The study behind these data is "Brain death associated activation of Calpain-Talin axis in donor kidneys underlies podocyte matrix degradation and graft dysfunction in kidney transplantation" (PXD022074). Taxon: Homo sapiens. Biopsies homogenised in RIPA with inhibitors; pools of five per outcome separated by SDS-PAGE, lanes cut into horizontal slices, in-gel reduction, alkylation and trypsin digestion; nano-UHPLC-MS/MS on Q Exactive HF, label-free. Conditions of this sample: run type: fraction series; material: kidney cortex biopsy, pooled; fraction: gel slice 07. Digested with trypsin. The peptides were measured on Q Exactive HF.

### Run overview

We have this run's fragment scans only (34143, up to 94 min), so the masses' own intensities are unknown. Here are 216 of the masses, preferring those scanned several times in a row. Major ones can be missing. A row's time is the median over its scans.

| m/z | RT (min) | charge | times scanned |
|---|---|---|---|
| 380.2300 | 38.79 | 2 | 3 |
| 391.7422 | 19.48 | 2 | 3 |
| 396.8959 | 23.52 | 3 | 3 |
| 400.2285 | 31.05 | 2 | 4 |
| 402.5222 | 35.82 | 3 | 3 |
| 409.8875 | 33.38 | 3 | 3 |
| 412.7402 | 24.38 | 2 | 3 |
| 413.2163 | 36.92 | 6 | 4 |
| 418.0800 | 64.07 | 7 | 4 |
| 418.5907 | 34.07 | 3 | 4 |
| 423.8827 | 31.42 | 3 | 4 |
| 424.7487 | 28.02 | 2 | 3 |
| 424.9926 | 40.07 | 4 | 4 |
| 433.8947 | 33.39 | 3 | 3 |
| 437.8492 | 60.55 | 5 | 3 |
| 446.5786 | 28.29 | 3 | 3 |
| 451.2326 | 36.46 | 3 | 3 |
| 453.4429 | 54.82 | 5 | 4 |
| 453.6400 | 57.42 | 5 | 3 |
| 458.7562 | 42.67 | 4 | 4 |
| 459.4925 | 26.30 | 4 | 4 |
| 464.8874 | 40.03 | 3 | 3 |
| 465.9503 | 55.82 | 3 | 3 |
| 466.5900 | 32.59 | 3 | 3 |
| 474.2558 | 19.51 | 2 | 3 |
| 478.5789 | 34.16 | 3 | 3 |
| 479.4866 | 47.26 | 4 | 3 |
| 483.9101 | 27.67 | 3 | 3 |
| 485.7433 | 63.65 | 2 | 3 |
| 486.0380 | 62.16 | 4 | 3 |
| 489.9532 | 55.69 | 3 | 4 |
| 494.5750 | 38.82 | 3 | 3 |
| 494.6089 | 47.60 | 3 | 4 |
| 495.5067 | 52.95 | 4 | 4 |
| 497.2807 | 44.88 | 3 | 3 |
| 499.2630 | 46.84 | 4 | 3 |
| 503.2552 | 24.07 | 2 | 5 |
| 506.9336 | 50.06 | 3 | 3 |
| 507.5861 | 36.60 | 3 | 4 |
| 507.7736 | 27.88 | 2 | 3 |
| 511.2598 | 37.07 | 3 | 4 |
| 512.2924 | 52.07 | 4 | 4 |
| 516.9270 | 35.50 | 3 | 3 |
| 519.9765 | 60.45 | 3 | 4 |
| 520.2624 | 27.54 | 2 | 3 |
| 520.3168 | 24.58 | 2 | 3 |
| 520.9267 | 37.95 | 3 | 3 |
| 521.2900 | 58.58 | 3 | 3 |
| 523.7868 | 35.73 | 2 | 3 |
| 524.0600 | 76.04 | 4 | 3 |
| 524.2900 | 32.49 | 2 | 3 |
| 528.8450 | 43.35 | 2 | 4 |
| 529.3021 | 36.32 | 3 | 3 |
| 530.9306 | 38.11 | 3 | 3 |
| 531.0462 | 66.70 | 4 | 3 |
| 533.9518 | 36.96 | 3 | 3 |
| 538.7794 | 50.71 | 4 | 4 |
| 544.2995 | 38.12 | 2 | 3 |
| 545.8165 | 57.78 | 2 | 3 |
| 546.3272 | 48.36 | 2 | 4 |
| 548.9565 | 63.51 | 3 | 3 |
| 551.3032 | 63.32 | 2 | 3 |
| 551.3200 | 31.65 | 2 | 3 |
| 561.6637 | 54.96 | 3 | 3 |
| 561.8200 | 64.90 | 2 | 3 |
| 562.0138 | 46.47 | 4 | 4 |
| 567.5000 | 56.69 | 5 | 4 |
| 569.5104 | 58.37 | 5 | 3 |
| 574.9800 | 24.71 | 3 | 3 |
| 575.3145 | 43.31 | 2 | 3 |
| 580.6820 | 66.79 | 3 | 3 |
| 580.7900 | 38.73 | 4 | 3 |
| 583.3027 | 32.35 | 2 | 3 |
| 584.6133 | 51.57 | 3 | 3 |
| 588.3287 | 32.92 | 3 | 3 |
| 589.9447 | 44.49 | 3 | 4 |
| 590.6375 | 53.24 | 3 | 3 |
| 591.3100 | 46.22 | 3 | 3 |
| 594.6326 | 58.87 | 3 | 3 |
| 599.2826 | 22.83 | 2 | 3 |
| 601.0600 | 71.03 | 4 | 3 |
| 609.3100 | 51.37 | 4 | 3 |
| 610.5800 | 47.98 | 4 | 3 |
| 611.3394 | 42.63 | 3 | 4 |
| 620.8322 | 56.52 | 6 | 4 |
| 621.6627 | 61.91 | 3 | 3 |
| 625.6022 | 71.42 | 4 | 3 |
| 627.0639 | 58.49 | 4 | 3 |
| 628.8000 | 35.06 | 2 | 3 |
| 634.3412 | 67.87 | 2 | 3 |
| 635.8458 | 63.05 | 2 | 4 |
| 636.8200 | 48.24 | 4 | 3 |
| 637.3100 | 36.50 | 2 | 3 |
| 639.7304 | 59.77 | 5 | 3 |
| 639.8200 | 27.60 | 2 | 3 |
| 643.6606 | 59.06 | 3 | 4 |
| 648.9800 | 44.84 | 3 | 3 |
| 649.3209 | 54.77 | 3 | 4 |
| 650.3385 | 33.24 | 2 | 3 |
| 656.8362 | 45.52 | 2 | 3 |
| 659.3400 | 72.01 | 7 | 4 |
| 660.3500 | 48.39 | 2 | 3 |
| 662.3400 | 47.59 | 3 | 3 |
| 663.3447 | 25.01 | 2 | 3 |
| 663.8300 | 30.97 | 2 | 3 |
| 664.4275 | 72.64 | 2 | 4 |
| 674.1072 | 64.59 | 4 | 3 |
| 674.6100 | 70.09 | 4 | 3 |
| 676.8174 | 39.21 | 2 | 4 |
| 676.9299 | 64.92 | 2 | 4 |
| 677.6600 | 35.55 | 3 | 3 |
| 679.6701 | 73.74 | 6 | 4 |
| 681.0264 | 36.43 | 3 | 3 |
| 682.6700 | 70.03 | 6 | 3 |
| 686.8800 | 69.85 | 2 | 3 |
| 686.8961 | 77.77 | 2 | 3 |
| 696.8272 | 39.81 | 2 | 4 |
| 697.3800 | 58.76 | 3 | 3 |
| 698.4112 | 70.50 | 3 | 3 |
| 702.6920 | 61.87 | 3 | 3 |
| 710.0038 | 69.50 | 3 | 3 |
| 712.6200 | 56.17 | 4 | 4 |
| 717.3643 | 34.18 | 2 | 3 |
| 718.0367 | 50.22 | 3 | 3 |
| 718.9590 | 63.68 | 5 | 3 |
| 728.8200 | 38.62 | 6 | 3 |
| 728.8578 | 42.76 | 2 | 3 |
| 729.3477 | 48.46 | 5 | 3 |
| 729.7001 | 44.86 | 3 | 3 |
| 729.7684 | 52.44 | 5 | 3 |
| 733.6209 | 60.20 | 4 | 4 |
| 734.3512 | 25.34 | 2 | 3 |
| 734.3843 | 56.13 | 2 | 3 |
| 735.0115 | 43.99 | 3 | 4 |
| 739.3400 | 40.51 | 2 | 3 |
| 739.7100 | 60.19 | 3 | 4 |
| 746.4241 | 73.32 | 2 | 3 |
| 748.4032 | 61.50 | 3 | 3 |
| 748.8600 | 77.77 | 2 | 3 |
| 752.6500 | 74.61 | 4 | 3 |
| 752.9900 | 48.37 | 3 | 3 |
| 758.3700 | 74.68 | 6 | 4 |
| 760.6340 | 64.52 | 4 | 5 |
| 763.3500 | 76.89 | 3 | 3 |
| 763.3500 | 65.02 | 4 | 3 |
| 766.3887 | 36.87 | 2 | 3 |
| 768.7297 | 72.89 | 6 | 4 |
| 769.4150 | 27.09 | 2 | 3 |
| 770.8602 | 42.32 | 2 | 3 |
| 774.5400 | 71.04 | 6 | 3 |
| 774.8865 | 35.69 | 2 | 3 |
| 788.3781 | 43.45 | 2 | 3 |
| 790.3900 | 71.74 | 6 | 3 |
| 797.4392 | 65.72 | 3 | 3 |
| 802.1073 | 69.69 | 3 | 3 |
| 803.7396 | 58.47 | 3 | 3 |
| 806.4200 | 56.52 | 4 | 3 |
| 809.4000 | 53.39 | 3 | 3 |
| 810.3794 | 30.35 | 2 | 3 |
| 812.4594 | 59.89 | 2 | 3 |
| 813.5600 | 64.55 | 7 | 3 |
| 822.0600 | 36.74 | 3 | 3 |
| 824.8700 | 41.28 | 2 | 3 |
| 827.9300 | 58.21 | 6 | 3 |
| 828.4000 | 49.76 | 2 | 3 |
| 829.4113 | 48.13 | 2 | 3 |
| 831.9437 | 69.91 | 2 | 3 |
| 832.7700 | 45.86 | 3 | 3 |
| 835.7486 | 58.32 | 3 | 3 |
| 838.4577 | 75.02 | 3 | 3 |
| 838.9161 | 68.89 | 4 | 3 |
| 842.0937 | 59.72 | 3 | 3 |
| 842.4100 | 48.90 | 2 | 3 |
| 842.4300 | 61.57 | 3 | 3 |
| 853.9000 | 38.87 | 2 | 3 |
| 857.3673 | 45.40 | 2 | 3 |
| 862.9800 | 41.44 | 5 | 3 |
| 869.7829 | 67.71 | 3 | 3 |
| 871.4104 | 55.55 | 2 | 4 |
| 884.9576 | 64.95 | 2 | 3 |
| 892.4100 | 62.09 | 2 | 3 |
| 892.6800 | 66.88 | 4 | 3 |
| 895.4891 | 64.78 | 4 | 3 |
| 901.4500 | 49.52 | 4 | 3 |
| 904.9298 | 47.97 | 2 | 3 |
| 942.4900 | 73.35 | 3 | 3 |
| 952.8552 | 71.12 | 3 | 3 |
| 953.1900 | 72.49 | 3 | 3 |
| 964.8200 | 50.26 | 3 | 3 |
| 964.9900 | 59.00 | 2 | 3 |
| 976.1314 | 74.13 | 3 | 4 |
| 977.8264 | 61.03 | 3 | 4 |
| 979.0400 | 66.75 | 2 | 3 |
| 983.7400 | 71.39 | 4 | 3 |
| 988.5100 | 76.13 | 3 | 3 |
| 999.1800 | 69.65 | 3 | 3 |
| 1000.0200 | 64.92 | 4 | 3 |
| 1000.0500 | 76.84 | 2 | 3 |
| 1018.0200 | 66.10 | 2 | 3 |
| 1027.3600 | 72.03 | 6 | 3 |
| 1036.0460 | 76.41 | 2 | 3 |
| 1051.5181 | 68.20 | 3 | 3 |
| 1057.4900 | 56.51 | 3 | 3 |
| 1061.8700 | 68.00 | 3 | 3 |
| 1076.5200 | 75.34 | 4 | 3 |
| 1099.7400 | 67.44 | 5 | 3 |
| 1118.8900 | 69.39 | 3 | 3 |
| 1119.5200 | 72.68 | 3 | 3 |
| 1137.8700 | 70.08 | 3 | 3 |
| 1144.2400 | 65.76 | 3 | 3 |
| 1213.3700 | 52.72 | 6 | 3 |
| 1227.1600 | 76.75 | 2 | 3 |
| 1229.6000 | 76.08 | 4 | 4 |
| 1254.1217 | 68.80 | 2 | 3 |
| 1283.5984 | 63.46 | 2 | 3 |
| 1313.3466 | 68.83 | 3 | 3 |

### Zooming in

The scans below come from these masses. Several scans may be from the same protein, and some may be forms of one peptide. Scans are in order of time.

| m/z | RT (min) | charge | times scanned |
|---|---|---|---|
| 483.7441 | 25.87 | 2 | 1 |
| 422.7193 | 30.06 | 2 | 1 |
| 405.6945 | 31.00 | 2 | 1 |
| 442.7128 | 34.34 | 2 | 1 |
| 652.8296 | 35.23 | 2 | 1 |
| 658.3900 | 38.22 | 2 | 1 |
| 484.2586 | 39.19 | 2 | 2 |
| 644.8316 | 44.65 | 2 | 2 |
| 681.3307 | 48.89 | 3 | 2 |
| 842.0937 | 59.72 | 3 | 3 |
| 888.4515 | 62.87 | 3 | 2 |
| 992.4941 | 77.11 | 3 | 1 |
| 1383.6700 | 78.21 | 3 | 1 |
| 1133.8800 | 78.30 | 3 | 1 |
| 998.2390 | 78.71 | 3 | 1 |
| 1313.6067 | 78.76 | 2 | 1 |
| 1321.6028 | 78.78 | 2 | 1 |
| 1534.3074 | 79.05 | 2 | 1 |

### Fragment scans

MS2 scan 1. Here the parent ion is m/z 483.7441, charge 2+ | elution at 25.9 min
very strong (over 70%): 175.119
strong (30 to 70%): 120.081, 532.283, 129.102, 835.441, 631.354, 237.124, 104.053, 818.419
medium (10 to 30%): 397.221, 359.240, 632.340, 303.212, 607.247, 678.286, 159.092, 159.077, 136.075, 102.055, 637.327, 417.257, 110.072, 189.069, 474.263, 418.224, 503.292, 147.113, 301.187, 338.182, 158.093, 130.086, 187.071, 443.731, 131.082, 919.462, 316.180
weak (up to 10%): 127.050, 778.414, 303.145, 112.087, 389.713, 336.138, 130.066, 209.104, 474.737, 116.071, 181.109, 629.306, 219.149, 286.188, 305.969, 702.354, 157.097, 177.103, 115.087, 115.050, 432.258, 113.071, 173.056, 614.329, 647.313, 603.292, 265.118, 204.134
First choice: MGFVDNKR
Probability correct: 0.99
Runners-up: nothing close
From: Dipeptidyl peptidase 4 (DPP4, P27487)
Peaks accounted for: M immonium (104.053) | R-NH3 immonium (112.087) | F immonium (120.081) | y1-NH3 (158.093) | y1 (175.119) | b2 (189.069) | y2-NH3 (286.188) | y2 (303.212) | y5^2 (316.180) | b3 (336.138) | y6^2 (389.713) | y3 (417.257) | y7^2 (418.224) | precursor-H2O^2 (474.737) | y4 (532.283) | y5-NH3 (614.329) | y5 (631.354) | y6 (778.414) | y7-NH3 (818.419) | y7 (835.441)

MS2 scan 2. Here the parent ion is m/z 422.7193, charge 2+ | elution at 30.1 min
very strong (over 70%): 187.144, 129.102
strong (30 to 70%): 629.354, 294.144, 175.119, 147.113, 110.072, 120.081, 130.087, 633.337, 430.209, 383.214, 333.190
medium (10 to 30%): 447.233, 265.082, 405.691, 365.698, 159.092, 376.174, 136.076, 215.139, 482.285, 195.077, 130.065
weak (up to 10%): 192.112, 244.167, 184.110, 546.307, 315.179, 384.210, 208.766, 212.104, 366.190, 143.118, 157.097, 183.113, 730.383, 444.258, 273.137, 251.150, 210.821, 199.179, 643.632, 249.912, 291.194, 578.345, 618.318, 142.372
First choice: NPSVNWK
Probability correct: 0.99
Runners-up: nothing close
From: Exportin-2 (CSE1L, P55060)
Peaks accounted for: y1-H2O (129.102) | y1-NH3 (130.087) | y1 (147.113) | W immonium (159.092) | a2 (184.110) | b2-NH3 (195.077) | b2 (212.104) | y2 (333.190) | y6^2 (365.698) | y3-NH3 (430.209) | y3 (447.233) | y4 (546.307) | y5 (633.337) | y6 (730.383)

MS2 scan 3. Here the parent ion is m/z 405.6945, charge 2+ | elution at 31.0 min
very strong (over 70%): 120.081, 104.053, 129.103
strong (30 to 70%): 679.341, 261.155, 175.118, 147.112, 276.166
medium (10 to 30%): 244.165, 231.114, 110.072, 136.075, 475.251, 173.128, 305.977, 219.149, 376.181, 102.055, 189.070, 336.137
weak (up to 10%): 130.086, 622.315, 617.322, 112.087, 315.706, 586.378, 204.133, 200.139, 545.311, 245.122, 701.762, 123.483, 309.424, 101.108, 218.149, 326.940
Relative to scan 1, the neutral mass is about 156.10 Da lighter. Shared peaks include that scan's b2 and b3. Shifted by that mass: scan 1's y2 to 147.112 (y1 here), y3 to 261.155 (y2 here), y4 to 376.181 (y3 here), y5 to 475.251 (y4 here), y6 to 622.315 (y5 here).
First choice: MGFVDNK
Probability correct: 0.99
Runners-up: nothing close
From: Dipeptidyl peptidase 4 (DPP4, P27487)
Peaks accounted for: K immonium (101.108) | M immonium (104.053) | F immonium (120.081) | y1-H2O (129.103) | y1-NH3 (130.086) | y1 (147.112) | b2 (189.070) | y2 (261.155) | b3 (336.137) | y3 (376.181) | y4 (475.251) | y5 (622.315) | y6 (679.341)

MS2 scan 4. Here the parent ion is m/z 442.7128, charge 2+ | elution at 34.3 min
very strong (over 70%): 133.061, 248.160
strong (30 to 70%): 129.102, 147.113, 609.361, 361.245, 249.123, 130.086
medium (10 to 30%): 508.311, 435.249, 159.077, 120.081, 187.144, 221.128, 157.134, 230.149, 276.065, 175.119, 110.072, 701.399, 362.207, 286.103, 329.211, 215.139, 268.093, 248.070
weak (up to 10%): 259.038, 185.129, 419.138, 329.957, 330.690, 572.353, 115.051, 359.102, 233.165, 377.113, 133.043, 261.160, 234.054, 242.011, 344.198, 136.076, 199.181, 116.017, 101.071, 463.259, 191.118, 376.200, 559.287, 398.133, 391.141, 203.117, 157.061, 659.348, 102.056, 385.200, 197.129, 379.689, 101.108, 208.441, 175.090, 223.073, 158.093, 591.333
First choice: DC(cam)TFITK
Probability correct: 0.99
Runners-up: nothing close
From: Dipeptidyl peptidase 4 (DPP4, P27487)
Peaks accounted for: K immonium (101.108) | F immonium (120.081) | y1-H2O (129.102) | y1-NH3 (130.086) | C(cam) immonium (133.043) | y1 (147.113) | y2-H2O (230.149) | a2 (248.070) | y2 (248.160) | b2 (276.065) | TFI-H2O internal (344.198) | b3-H2O (359.102) | y3 (361.245) | TFI internal (362.207) | b3 (377.113) | y6^2 (385.200) | TFIT internal (463.259) | y4 (508.311) | y5 (609.361)

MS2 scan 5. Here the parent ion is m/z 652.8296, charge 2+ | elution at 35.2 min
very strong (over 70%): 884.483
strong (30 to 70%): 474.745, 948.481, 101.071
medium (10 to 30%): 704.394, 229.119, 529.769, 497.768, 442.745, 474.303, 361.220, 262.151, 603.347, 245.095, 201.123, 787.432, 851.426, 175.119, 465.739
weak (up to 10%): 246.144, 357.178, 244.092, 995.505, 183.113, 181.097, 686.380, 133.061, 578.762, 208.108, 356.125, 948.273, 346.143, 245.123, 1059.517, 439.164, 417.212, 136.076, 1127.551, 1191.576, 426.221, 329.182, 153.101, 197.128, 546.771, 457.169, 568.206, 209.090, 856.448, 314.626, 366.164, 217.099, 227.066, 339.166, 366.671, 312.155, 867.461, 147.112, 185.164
First choice: LDQPM(ox)TEIVSR
Probability correct: 0.99
Runners-up: nothing close
From: Ubiquitin-like modifier-activating enzyme 1 (UBA1, P22314)
Peaks accounted for: Q immonium (101.071) | y1 (175.119) | a2 (201.123) | PM(ox)-CO internal (217.099) | b2 (229.119) | DQ internal (244.092) | PM(ox) internal (245.095) | y2-NH3 (245.123) | y2 (262.151) | a3 (329.182) | b3-H2O (339.166) | PM(ox)T internal (346.143) | b3 (357.178) | y3 (361.220) | y7-H2O^2 (417.212) | y7^2 (426.221) | y8-CH4SO^2 (442.745) | y8-H2O^2 (465.739) | y4 (474.303) | y8^2 (474.745) | y9-H2O^2 (529.769) | y5 (603.347) | y6-H2O (686.380) | y6 (704.394) | y7-CH4SO (787.432) | y7 (851.426) | y8-CH4SO (884.483) | y8 (948.481) | y9-NH3 (1059.517) | y10 (1191.576)

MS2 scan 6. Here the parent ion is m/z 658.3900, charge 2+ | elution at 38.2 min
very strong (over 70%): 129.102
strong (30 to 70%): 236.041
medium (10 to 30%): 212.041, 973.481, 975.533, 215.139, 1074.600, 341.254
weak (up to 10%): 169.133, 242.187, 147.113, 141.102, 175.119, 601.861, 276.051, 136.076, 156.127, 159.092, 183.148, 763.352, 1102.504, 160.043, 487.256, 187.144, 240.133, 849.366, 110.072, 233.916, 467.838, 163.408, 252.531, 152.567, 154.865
First choice: KLVTKLQNSER
Probability correct: 0.80
Runners-up: LKVSELKEELK, 0.05
From: Nuclear protein 1 (NUPR1, O60356), if the peptide is right
Peaks accounted for, assuming the first: y1 (175.119) | b2 (242.187) | b3 (341.254) | y8 (975.533) | y9 (1074.600)

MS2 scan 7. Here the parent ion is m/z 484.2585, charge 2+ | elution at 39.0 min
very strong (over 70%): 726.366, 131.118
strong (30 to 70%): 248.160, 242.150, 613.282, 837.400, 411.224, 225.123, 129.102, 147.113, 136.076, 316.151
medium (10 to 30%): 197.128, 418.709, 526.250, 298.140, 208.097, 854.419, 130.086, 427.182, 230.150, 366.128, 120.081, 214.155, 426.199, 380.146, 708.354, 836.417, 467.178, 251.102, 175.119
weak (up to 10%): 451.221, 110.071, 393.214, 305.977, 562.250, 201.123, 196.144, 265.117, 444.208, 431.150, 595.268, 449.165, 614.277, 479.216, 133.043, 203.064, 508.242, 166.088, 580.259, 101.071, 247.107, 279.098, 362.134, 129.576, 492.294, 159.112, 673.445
First choice: IQLSDYTK
Probability correct: 0.99
Runners-up: nothing close
From: Dipeptidyl peptidase 4 (DPP4, P27487)
Peaks accounted for: Q immonium (101.071) | y1-H2O (129.102) | y1-NH3 (130.086) | Y immonium (136.076) | y1 (147.113) | LS internal (201.123) | SD internal (203.064) | a2 (214.155) | b2-NH3 (225.123) | y2-H2O (230.150) | b2 (242.150) | YT-H2O internal (247.107) | y2 (248.160) | DY-CO internal (251.102) | YT internal (265.117) | DY internal (279.098) | y5-H2O^2 (298.140) | LSD internal (316.151) | DYT-H2O internal (362.134) | SDY internal (366.128) | DYT internal (380.146) | y3-H2O (393.214) | y3 (411.224) | y7-H2O^2 (418.709) | QLSD internal (444.208) | SDYT internal (467.178) | LSDY internal (479.216) | y4-H2O (508.242) | y4 (526.250) | y5-H2O (595.268) | y5 (613.282) | y6-H2O (708.354) | y6 (726.366) | y7-H2O (836.417) | y7-NH3 (837.400) | y7 (854.419)

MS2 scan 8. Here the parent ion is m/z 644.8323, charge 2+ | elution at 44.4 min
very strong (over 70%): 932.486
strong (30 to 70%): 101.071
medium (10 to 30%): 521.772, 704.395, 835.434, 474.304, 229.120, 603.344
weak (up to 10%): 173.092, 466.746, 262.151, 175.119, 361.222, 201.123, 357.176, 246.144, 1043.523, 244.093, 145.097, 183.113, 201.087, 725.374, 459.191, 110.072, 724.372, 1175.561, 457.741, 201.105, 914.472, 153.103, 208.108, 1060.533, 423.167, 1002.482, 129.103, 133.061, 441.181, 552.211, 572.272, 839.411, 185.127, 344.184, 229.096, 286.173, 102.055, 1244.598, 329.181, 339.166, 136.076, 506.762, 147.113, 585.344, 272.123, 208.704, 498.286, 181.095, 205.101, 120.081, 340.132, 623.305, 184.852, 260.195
Against scan 5, this peptide measures about 15.99 Da lighter. The peaks in common include scan 5's b2, b3, y1, y2, y3, y4, y5 and y6. Shifted by that mass, divided by the ion's charge: that scan's y7 to 835.434, y8 to 932.486, y8^2 to 466.746, y10 to 1175.561.
First choice: LDQPMTEIVSR
Probability correct: 0.99
Runners-up: nothing close
From: Ubiquitin-like modifier-activating enzyme 1 (UBA1, P22314)
Peaks accounted for: Q immonium (101.071) | E immonium (102.055) | y1 (175.119) | a2 (201.123) | b2 (229.120) | DQ internal (244.093) | y2 (262.151) | a3 (329.181) | b3-H2O (339.166) | y6-NH3^2 (344.184) | b3 (357.176) | y3 (361.222) | y8-H2O^2 (457.741) | PMTE internal (459.191) | y8^2 (466.746) | y4 (474.304) | y9-H2O^2 (521.772) | PMTEI internal (572.272) | y5-H2O (585.344) | y5 (603.344) | y6 (704.395) | y7 (835.434) | y8-H2O (914.472) | y8 (932.486) | y9-NH3 (1043.523) | y9 (1060.533) | y10 (1175.561)

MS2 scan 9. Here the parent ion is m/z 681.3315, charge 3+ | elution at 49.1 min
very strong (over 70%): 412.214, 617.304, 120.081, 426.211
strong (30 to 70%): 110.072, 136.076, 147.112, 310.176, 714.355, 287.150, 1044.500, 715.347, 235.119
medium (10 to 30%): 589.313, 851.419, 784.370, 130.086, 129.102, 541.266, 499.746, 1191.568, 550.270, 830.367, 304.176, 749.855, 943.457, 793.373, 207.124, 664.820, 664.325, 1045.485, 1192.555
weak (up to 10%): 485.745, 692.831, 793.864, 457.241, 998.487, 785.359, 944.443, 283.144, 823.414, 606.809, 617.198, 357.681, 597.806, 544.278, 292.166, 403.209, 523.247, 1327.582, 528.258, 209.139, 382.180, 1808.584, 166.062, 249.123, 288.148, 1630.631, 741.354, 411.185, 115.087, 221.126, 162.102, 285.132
First choice: FRPSEPHFTLDGNSFYK
Probability correct: 0.99
Runners-up: nothing close
From: Dipeptidyl peptidase 4 (DPP4, P27487)
Peaks accounted for: H immonium (110.072) | F immonium (120.081) | y1-H2O (129.102) | y1-NH3 (130.086) | Y immonium (136.076) | y1 (147.112) | PH-CO internal (207.124) | FT-CO internal (221.126) | PH internal (235.119) | FT internal (249.123) | HF internal (285.132) | b2-NH3 (287.150) | y2-H2O (292.166) | b2 (304.176) | y2 (310.176) | b6^2 (357.681) | PSEP internal (411.185) | b7^2 (426.211) | y3 (457.241) | b8^2 (499.746) | b9-H2O^2 (541.266) | y4 (544.278) | b9^2 (550.270) | a5 (589.313) | b10-H2O^2 (597.806) | b10^2 (606.809) | b5 (617.304) | b11^2 (664.325) | y11^2 (664.820) | b12^2 (692.831) | b6 (714.355) | y6 (715.347) | b13-NH3^2 (741.354) | b13^2 (749.855) | b14-H2O^2 (784.370) | b14^2 (793.373) | y7 (830.367) | b7 (851.419) | y8 (943.457) | b8 (998.487) | y9 (1044.500) | y10 (1191.568)

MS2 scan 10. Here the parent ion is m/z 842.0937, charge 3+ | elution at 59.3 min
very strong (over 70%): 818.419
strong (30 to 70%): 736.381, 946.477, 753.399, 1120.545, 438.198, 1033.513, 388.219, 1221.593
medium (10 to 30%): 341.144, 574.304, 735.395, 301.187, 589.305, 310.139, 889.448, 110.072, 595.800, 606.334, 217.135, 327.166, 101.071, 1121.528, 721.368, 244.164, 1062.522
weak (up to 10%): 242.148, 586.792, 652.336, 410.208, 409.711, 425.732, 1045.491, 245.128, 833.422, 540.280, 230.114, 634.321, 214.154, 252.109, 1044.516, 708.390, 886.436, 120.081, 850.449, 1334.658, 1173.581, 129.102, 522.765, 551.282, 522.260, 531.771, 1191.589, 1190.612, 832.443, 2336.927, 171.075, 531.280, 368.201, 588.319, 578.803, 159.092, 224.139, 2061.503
First choice: QLLHNFPPDQLTSSGAPFWSGPK
Probability correct: 0.99
Runners-up: nothing close
From: Ubiquitin-like modifier-activating enzyme 1 (UBA1, P22314)
Peaks accounted for: a1 (101.071) | H immonium (110.072) | F immonium (120.081) | y1-H2O (129.102) | W immonium (159.092) | a2 (214.154) | FP-CO internal (217.135) | b2-H2O (224.139) | b2 (242.148) | y2 (244.164) | FP internal (245.128) | HN internal (252.109) | y3 (301.187) | PPD internal (310.139) | PDQ internal (341.144) | b6-H2O^2 (368.201) | y4 (388.219) | y7^2 (409.711) | y7^2 isotope (410.208) | b7^2 (425.732) | PPDQ internal (438.198) | b9-H2O^2 (522.765) | b9^2 (531.771) | PPDQL internal (551.282) | y5 (574.304) | b10-H2O^2 (586.792) | b5-H2O (588.319) | b5-NH3 (589.305) | b10^2 (595.800) | b5 (606.334) | b11^2 (652.336) | y6 (721.368) | b6-H2O (735.395) | b6-NH3 (736.381) | b6 (753.399) | y7 (818.419) | b7-H2O (832.443) | b7-NH3 (833.422) | b7 (850.449) | y17^2 (886.436) | y8 (889.448) | y9 (946.477) | y10 (1033.513) | b9-H2O (1044.516) | b9-NH3 (1045.491) | b9 (1062.522) | y11 (1120.545) | b10-NH3 (1173.581) | b10 (1190.612) | y12 (1221.593) | y13 (1334.658)

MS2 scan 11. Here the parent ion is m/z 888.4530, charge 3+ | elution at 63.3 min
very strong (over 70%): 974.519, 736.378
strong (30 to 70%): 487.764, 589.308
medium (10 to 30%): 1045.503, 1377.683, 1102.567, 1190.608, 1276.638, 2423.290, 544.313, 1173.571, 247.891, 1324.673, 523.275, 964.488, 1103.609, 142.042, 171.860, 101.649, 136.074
First choice: (pyro)-QLLHNFPPDQLTSSGAPFWSGPKR
Probability correct: 0.90
Runners-up: nothing close
From: Ubiquitin-like modifier-activating enzyme 1 (UBA1, P22314)
Peaks accounted for: y8^2 (487.764) | y9^2 (523.275) | y5 (544.313) | b5 (589.308) | b6 (736.378) | y18^2 (964.488) | y8 (974.519) | b9 (1045.503) | y10 (1102.567) | b10 (1173.571) | y12 (1276.638) | y13 (1377.683)

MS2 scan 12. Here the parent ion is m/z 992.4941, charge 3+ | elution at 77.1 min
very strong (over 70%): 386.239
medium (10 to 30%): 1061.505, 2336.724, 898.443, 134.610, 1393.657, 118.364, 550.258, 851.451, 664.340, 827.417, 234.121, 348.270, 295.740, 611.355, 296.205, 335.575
First choice: TEHKLEITM(ox)LSQGVSMLYSFFMPAAK
Probability correct: 0.30
Runners-up: TEHKLEITMLSQGVSM(ox)LYSFFMPAAK, 0.30
From: Ubiquitin-like modifier-activating enzyme 1 (UBA1, P22314), if the peptide is right
Peaks accounted for, assuming the first: y4 (386.239) | y6 (664.340) | b15-NH3^2 (827.417) | b7 (851.451) | y8 (898.443) | y9 (1061.505)

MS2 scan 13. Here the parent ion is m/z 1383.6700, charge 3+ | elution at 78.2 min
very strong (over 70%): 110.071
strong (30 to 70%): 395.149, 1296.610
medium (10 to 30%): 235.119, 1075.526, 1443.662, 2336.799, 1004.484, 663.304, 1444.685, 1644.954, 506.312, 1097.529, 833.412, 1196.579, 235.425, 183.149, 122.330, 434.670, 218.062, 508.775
First choice: C(cam)PHPLTFDVNNPLHLDYVMAAANLFAQTYGLTGSQDR selected as M+2
Probability correct: 0.45
Runners-up: C(cam)PHPLTFDVN(deam)NPLHLDYVMAAANLFAQTYGLTGSQDR selected as M+1, 0.05
From: Ubiquitin-like modifier-activating enzyme 1 (UBA1, P22314), if the peptide is right
Peaks accounted for, assuming the first: H immonium (110.071) | PH internal (235.119) | b3 (395.149) | y6 (663.304) | y8 (833.412) | y10 (1097.529) | y22^2 (1196.579) | y12 (1296.610) | y13 (1443.662)

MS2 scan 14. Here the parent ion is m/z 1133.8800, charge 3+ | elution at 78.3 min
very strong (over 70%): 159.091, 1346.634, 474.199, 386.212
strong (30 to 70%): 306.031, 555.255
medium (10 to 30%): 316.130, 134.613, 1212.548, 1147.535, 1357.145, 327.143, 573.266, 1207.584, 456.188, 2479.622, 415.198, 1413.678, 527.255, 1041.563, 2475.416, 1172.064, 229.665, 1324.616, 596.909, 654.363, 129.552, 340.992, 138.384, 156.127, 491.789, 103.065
First choice: GTWEVIGIEALTSDYLYYISNEYKGM(ox)PGGR selected as M+1
Probability correct: 0.60
Runners-up: nothing close
From: Dipeptidyl peptidase 4 (DPP4, P27487), if the peptide is right
Peaks accounted for: W immonium (159.091) | WE internal (316.130) | b3-H2O (327.143) | y4 (386.212) | WEV internal (415.198) | b4-H2O (456.188) | b4 (474.199) | b5-H2O (555.255) | b5 (573.266) | y20^2 (1172.064) | y21^2 (1207.584) | y12 (1324.616) | y24^2 (1357.145) | y25^2 (1413.678)

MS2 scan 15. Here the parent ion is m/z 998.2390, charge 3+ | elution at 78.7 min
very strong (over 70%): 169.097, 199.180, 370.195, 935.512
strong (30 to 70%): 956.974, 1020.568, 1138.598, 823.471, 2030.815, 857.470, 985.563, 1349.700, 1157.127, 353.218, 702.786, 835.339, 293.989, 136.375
First choice: IIPAIATTTAAVVGLVC(cam)LELYKVVQGHR
Probability correct: 0.60
Runners-up: nothing close
From: Ubiquitin-like modifier-activating enzyme 1 (UBA1, P22314), if the peptide is right
Peaks accounted for: a2 (199.180) | PAIA internal (353.218) | y14^2 (857.470) | y16^2 (935.512) | y18^2 (1020.568) | y21^2 (1157.127)

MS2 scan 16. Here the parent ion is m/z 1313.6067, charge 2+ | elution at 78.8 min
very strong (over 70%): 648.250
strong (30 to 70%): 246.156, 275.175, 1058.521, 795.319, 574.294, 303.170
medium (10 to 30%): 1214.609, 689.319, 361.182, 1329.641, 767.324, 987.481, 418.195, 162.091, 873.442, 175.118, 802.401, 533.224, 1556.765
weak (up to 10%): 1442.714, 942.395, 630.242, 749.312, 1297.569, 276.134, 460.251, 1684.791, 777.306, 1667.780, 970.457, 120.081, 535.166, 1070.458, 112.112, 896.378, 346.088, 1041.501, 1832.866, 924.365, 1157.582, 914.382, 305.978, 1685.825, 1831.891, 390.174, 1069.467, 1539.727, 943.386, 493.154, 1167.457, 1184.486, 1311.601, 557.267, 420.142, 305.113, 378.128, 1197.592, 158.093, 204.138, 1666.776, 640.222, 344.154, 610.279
First choice: (+26)-IYDDDFFQNLDGVANALDNVDAR
Probability correct: 0.90
Runners-up: nothing close
From: Ubiquitin-like modifier-activating enzyme 1 (UBA1, P22314)
Peaks accounted for: a1 (112.112) | F immonium (120.081) | y1-NH3 (158.093) | y1 (175.118) | y2 (246.156) | a2 (275.175) | FQ internal (276.134) | b2 (303.170) | y3-NH3 (344.154) | DDD internal (346.088) | y3 (361.182) | DDF internal (378.128) | FQN internal (390.174) | b3 (418.195) | y4 (460.251) | DDDF internal (493.154) | b4 (533.224) | y5-NH3 (557.267) | y5 (574.294) | b5-H2O (630.242) | b5 (648.250) | y6 (689.319) | a6 (767.324) | b6-H2O (777.306) | b6 (795.319) | y7 (802.401) | y8 (873.442) | b7 (942.395) | y9-NH3 (970.457) | y9 (987.481) | y10-NH3 (1041.501) | y10 (1058.521) | y11 (1157.582) | b9-NH3 (1167.457) | b9 (1184.486) | y12-NH3 (1197.592) | y12 (1214.609) | b10 (1297.569) | y13 (1329.641) | y14 (1442.714) | y15-NH3 (1539.727) | y15 (1556.765) | y17 (1831.891)

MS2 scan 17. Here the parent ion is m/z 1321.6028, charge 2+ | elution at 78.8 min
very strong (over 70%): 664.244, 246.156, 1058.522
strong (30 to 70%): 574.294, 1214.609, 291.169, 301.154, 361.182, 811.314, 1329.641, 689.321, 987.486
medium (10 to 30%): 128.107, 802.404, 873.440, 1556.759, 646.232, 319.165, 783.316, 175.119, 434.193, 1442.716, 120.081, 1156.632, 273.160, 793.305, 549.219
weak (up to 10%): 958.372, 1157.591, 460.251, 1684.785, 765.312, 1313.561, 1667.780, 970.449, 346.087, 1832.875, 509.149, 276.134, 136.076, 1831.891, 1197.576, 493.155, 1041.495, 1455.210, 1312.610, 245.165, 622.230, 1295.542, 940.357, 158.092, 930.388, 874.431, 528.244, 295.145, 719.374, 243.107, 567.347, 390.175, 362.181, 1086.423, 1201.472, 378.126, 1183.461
Against scan 16, the neutral mass is about 15.99 Da heavier. The peaks in common include that scan's y9, y10, y11, y12, y13, y14, y15 and y17. Shifted by that mass: that scan's b2 to 319.165, b3 to 434.193, b4 to 549.219, b5 to 664.244, b6 to 811.314.
First choice: (ac)-IYDDDFFQNLDGVANALDNVDAR
Probability correct: 0.85
Runners-up: nothing close
From: Ubiquitin-like modifier-activating enzyme 1 (UBA1, P22314)
Peaks accounted for: F immonium (120.081) | a1 (128.107) | Y immonium (136.076) | y1-NH3 (158.092) | y1 (175.119) | QN internal (243.107) | y2 (246.156) | FQ internal (276.134) | a2 (291.169) | FF internal (295.145) | b2-H2O (301.154) | b2 (319.165) | DDD internal (346.087) | y3 (361.182) | DDF internal (378.126) | FQN internal (390.175) | b3 (434.193) | y4 (460.251) | DDDF internal (493.155) | YDDD internal (509.149) | b4 (549.219) | y5 (574.294) | b5-H2O (646.232) | b5 (664.244) | y6 (689.321) | a6 (783.316) | b6-H2O (793.305) | y7 (802.404) | b6 (811.314) | y8 (873.440) | a7 (930.388) | b7 (958.372) | y9-NH3 (970.449) | y9 (987.486) | y10-NH3 (1041.495) | y10 (1058.522) | y11 (1157.591) | b9-NH3 (1183.461) | y12-NH3 (1197.576) | y12 (1214.609) | b10 (1313.561) | y13 (1329.641) | y14 (1442.716) | y15 (1556.759) | y17 (1831.891)

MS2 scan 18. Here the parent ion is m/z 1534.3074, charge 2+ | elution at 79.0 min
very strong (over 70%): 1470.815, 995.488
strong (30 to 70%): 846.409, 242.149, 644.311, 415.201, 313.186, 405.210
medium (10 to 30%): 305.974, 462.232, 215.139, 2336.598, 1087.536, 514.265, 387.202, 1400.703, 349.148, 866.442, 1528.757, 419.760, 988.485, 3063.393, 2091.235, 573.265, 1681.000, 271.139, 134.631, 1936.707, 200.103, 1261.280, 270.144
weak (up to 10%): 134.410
First choice: VPSMVSTSLNAEALQYLQGYLQAASVTLL
Probability correct: 0.60
Runners-up: nothing close
From: Exportin-2 (CSE1L, P55060), if the peptide is right
Peaks accounted for: a4 (387.202) | b4 (415.201) | b5 (514.265) | b11 (1087.536) | b14 (1400.703) | b15 (1528.757)

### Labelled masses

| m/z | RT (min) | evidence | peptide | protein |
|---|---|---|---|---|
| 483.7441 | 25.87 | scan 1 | MGFVDNKR | DPP4 |
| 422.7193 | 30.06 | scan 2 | NPSVNWK | CSE1L |
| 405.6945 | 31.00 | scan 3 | MGFVDNK | DPP4 |
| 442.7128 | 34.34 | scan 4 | DC(cam)TFITK | DPP4 |
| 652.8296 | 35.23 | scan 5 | LDQPM(ox)TEIVSR | UBA1 |
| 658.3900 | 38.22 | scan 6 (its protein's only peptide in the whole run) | KLVTKLQNSER (uncertain) | NUPR1, if the peptide is right (rests on one peptide) |
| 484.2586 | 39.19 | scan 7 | IQLSDYTK | DPP4 |
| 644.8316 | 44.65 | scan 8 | LDQPMTEIVSR | UBA1 |
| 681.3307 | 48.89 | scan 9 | FRPSEPHFTLDGNSFYK | DPP4 |
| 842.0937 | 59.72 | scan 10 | QLLHNFPPDQLTSSGAPFWSGPK | UBA1 |
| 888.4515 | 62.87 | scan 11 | (pyro)-QLLHNFPPDQLTSSGAPFWSGPKR | UBA1 |
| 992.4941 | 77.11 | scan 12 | TEHKLEITM(ox)LSQGVSMLYSFFMPAAK (only a guess) | UBA1, if the peptide is right |
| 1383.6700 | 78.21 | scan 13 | C(cam)PHPLTFDVNNPLHLDYVMAAANLFAQTYGLTGSQDR selected as M+2 (only a guess) | UBA1, if the peptide is right |
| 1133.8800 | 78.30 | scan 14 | GTWEVIGIEALTSDYLYYISNEYKGM(ox)PGGR selected as M+1 (uncertain) | DPP4, if the peptide is right |
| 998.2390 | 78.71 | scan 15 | IIPAIATTTAAVVGLVC(cam)LELYKVVQGHR (uncertain) | UBA1, if the peptide is right |
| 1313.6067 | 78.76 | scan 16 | (+26)-IYDDDFFQNLDGVANALDNVDAR | UBA1 |
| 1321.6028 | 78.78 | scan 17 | (ac)-IYDDDFFQNLDGVANALDNVDAR | UBA1 |
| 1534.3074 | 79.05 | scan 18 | VPSMVSTSLNAEALQYLQGYLQAASVTLL (uncertain) | CSE1L, if the peptide is right |

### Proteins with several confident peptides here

- Scans 1, 3, 4, 7 and 9: 5 peptides of Dipeptidyl peptidase 4 (DPP4, P27487). These scans cover residues 357-373, 393-399, 434-441 and 616-623 of its 766 residues. Scan 14 may belong here too.
- Scans 5, 8, 10, 11, 16 and 17: 4 peptides of Ubiquitin-like modifier-activating enzyme 1 (UBA1, P22314). These scans cover residues 559-581, 724-747 and 1011-1021 of its 1058 residues. Scans 12, 13 and 15 may belong here too.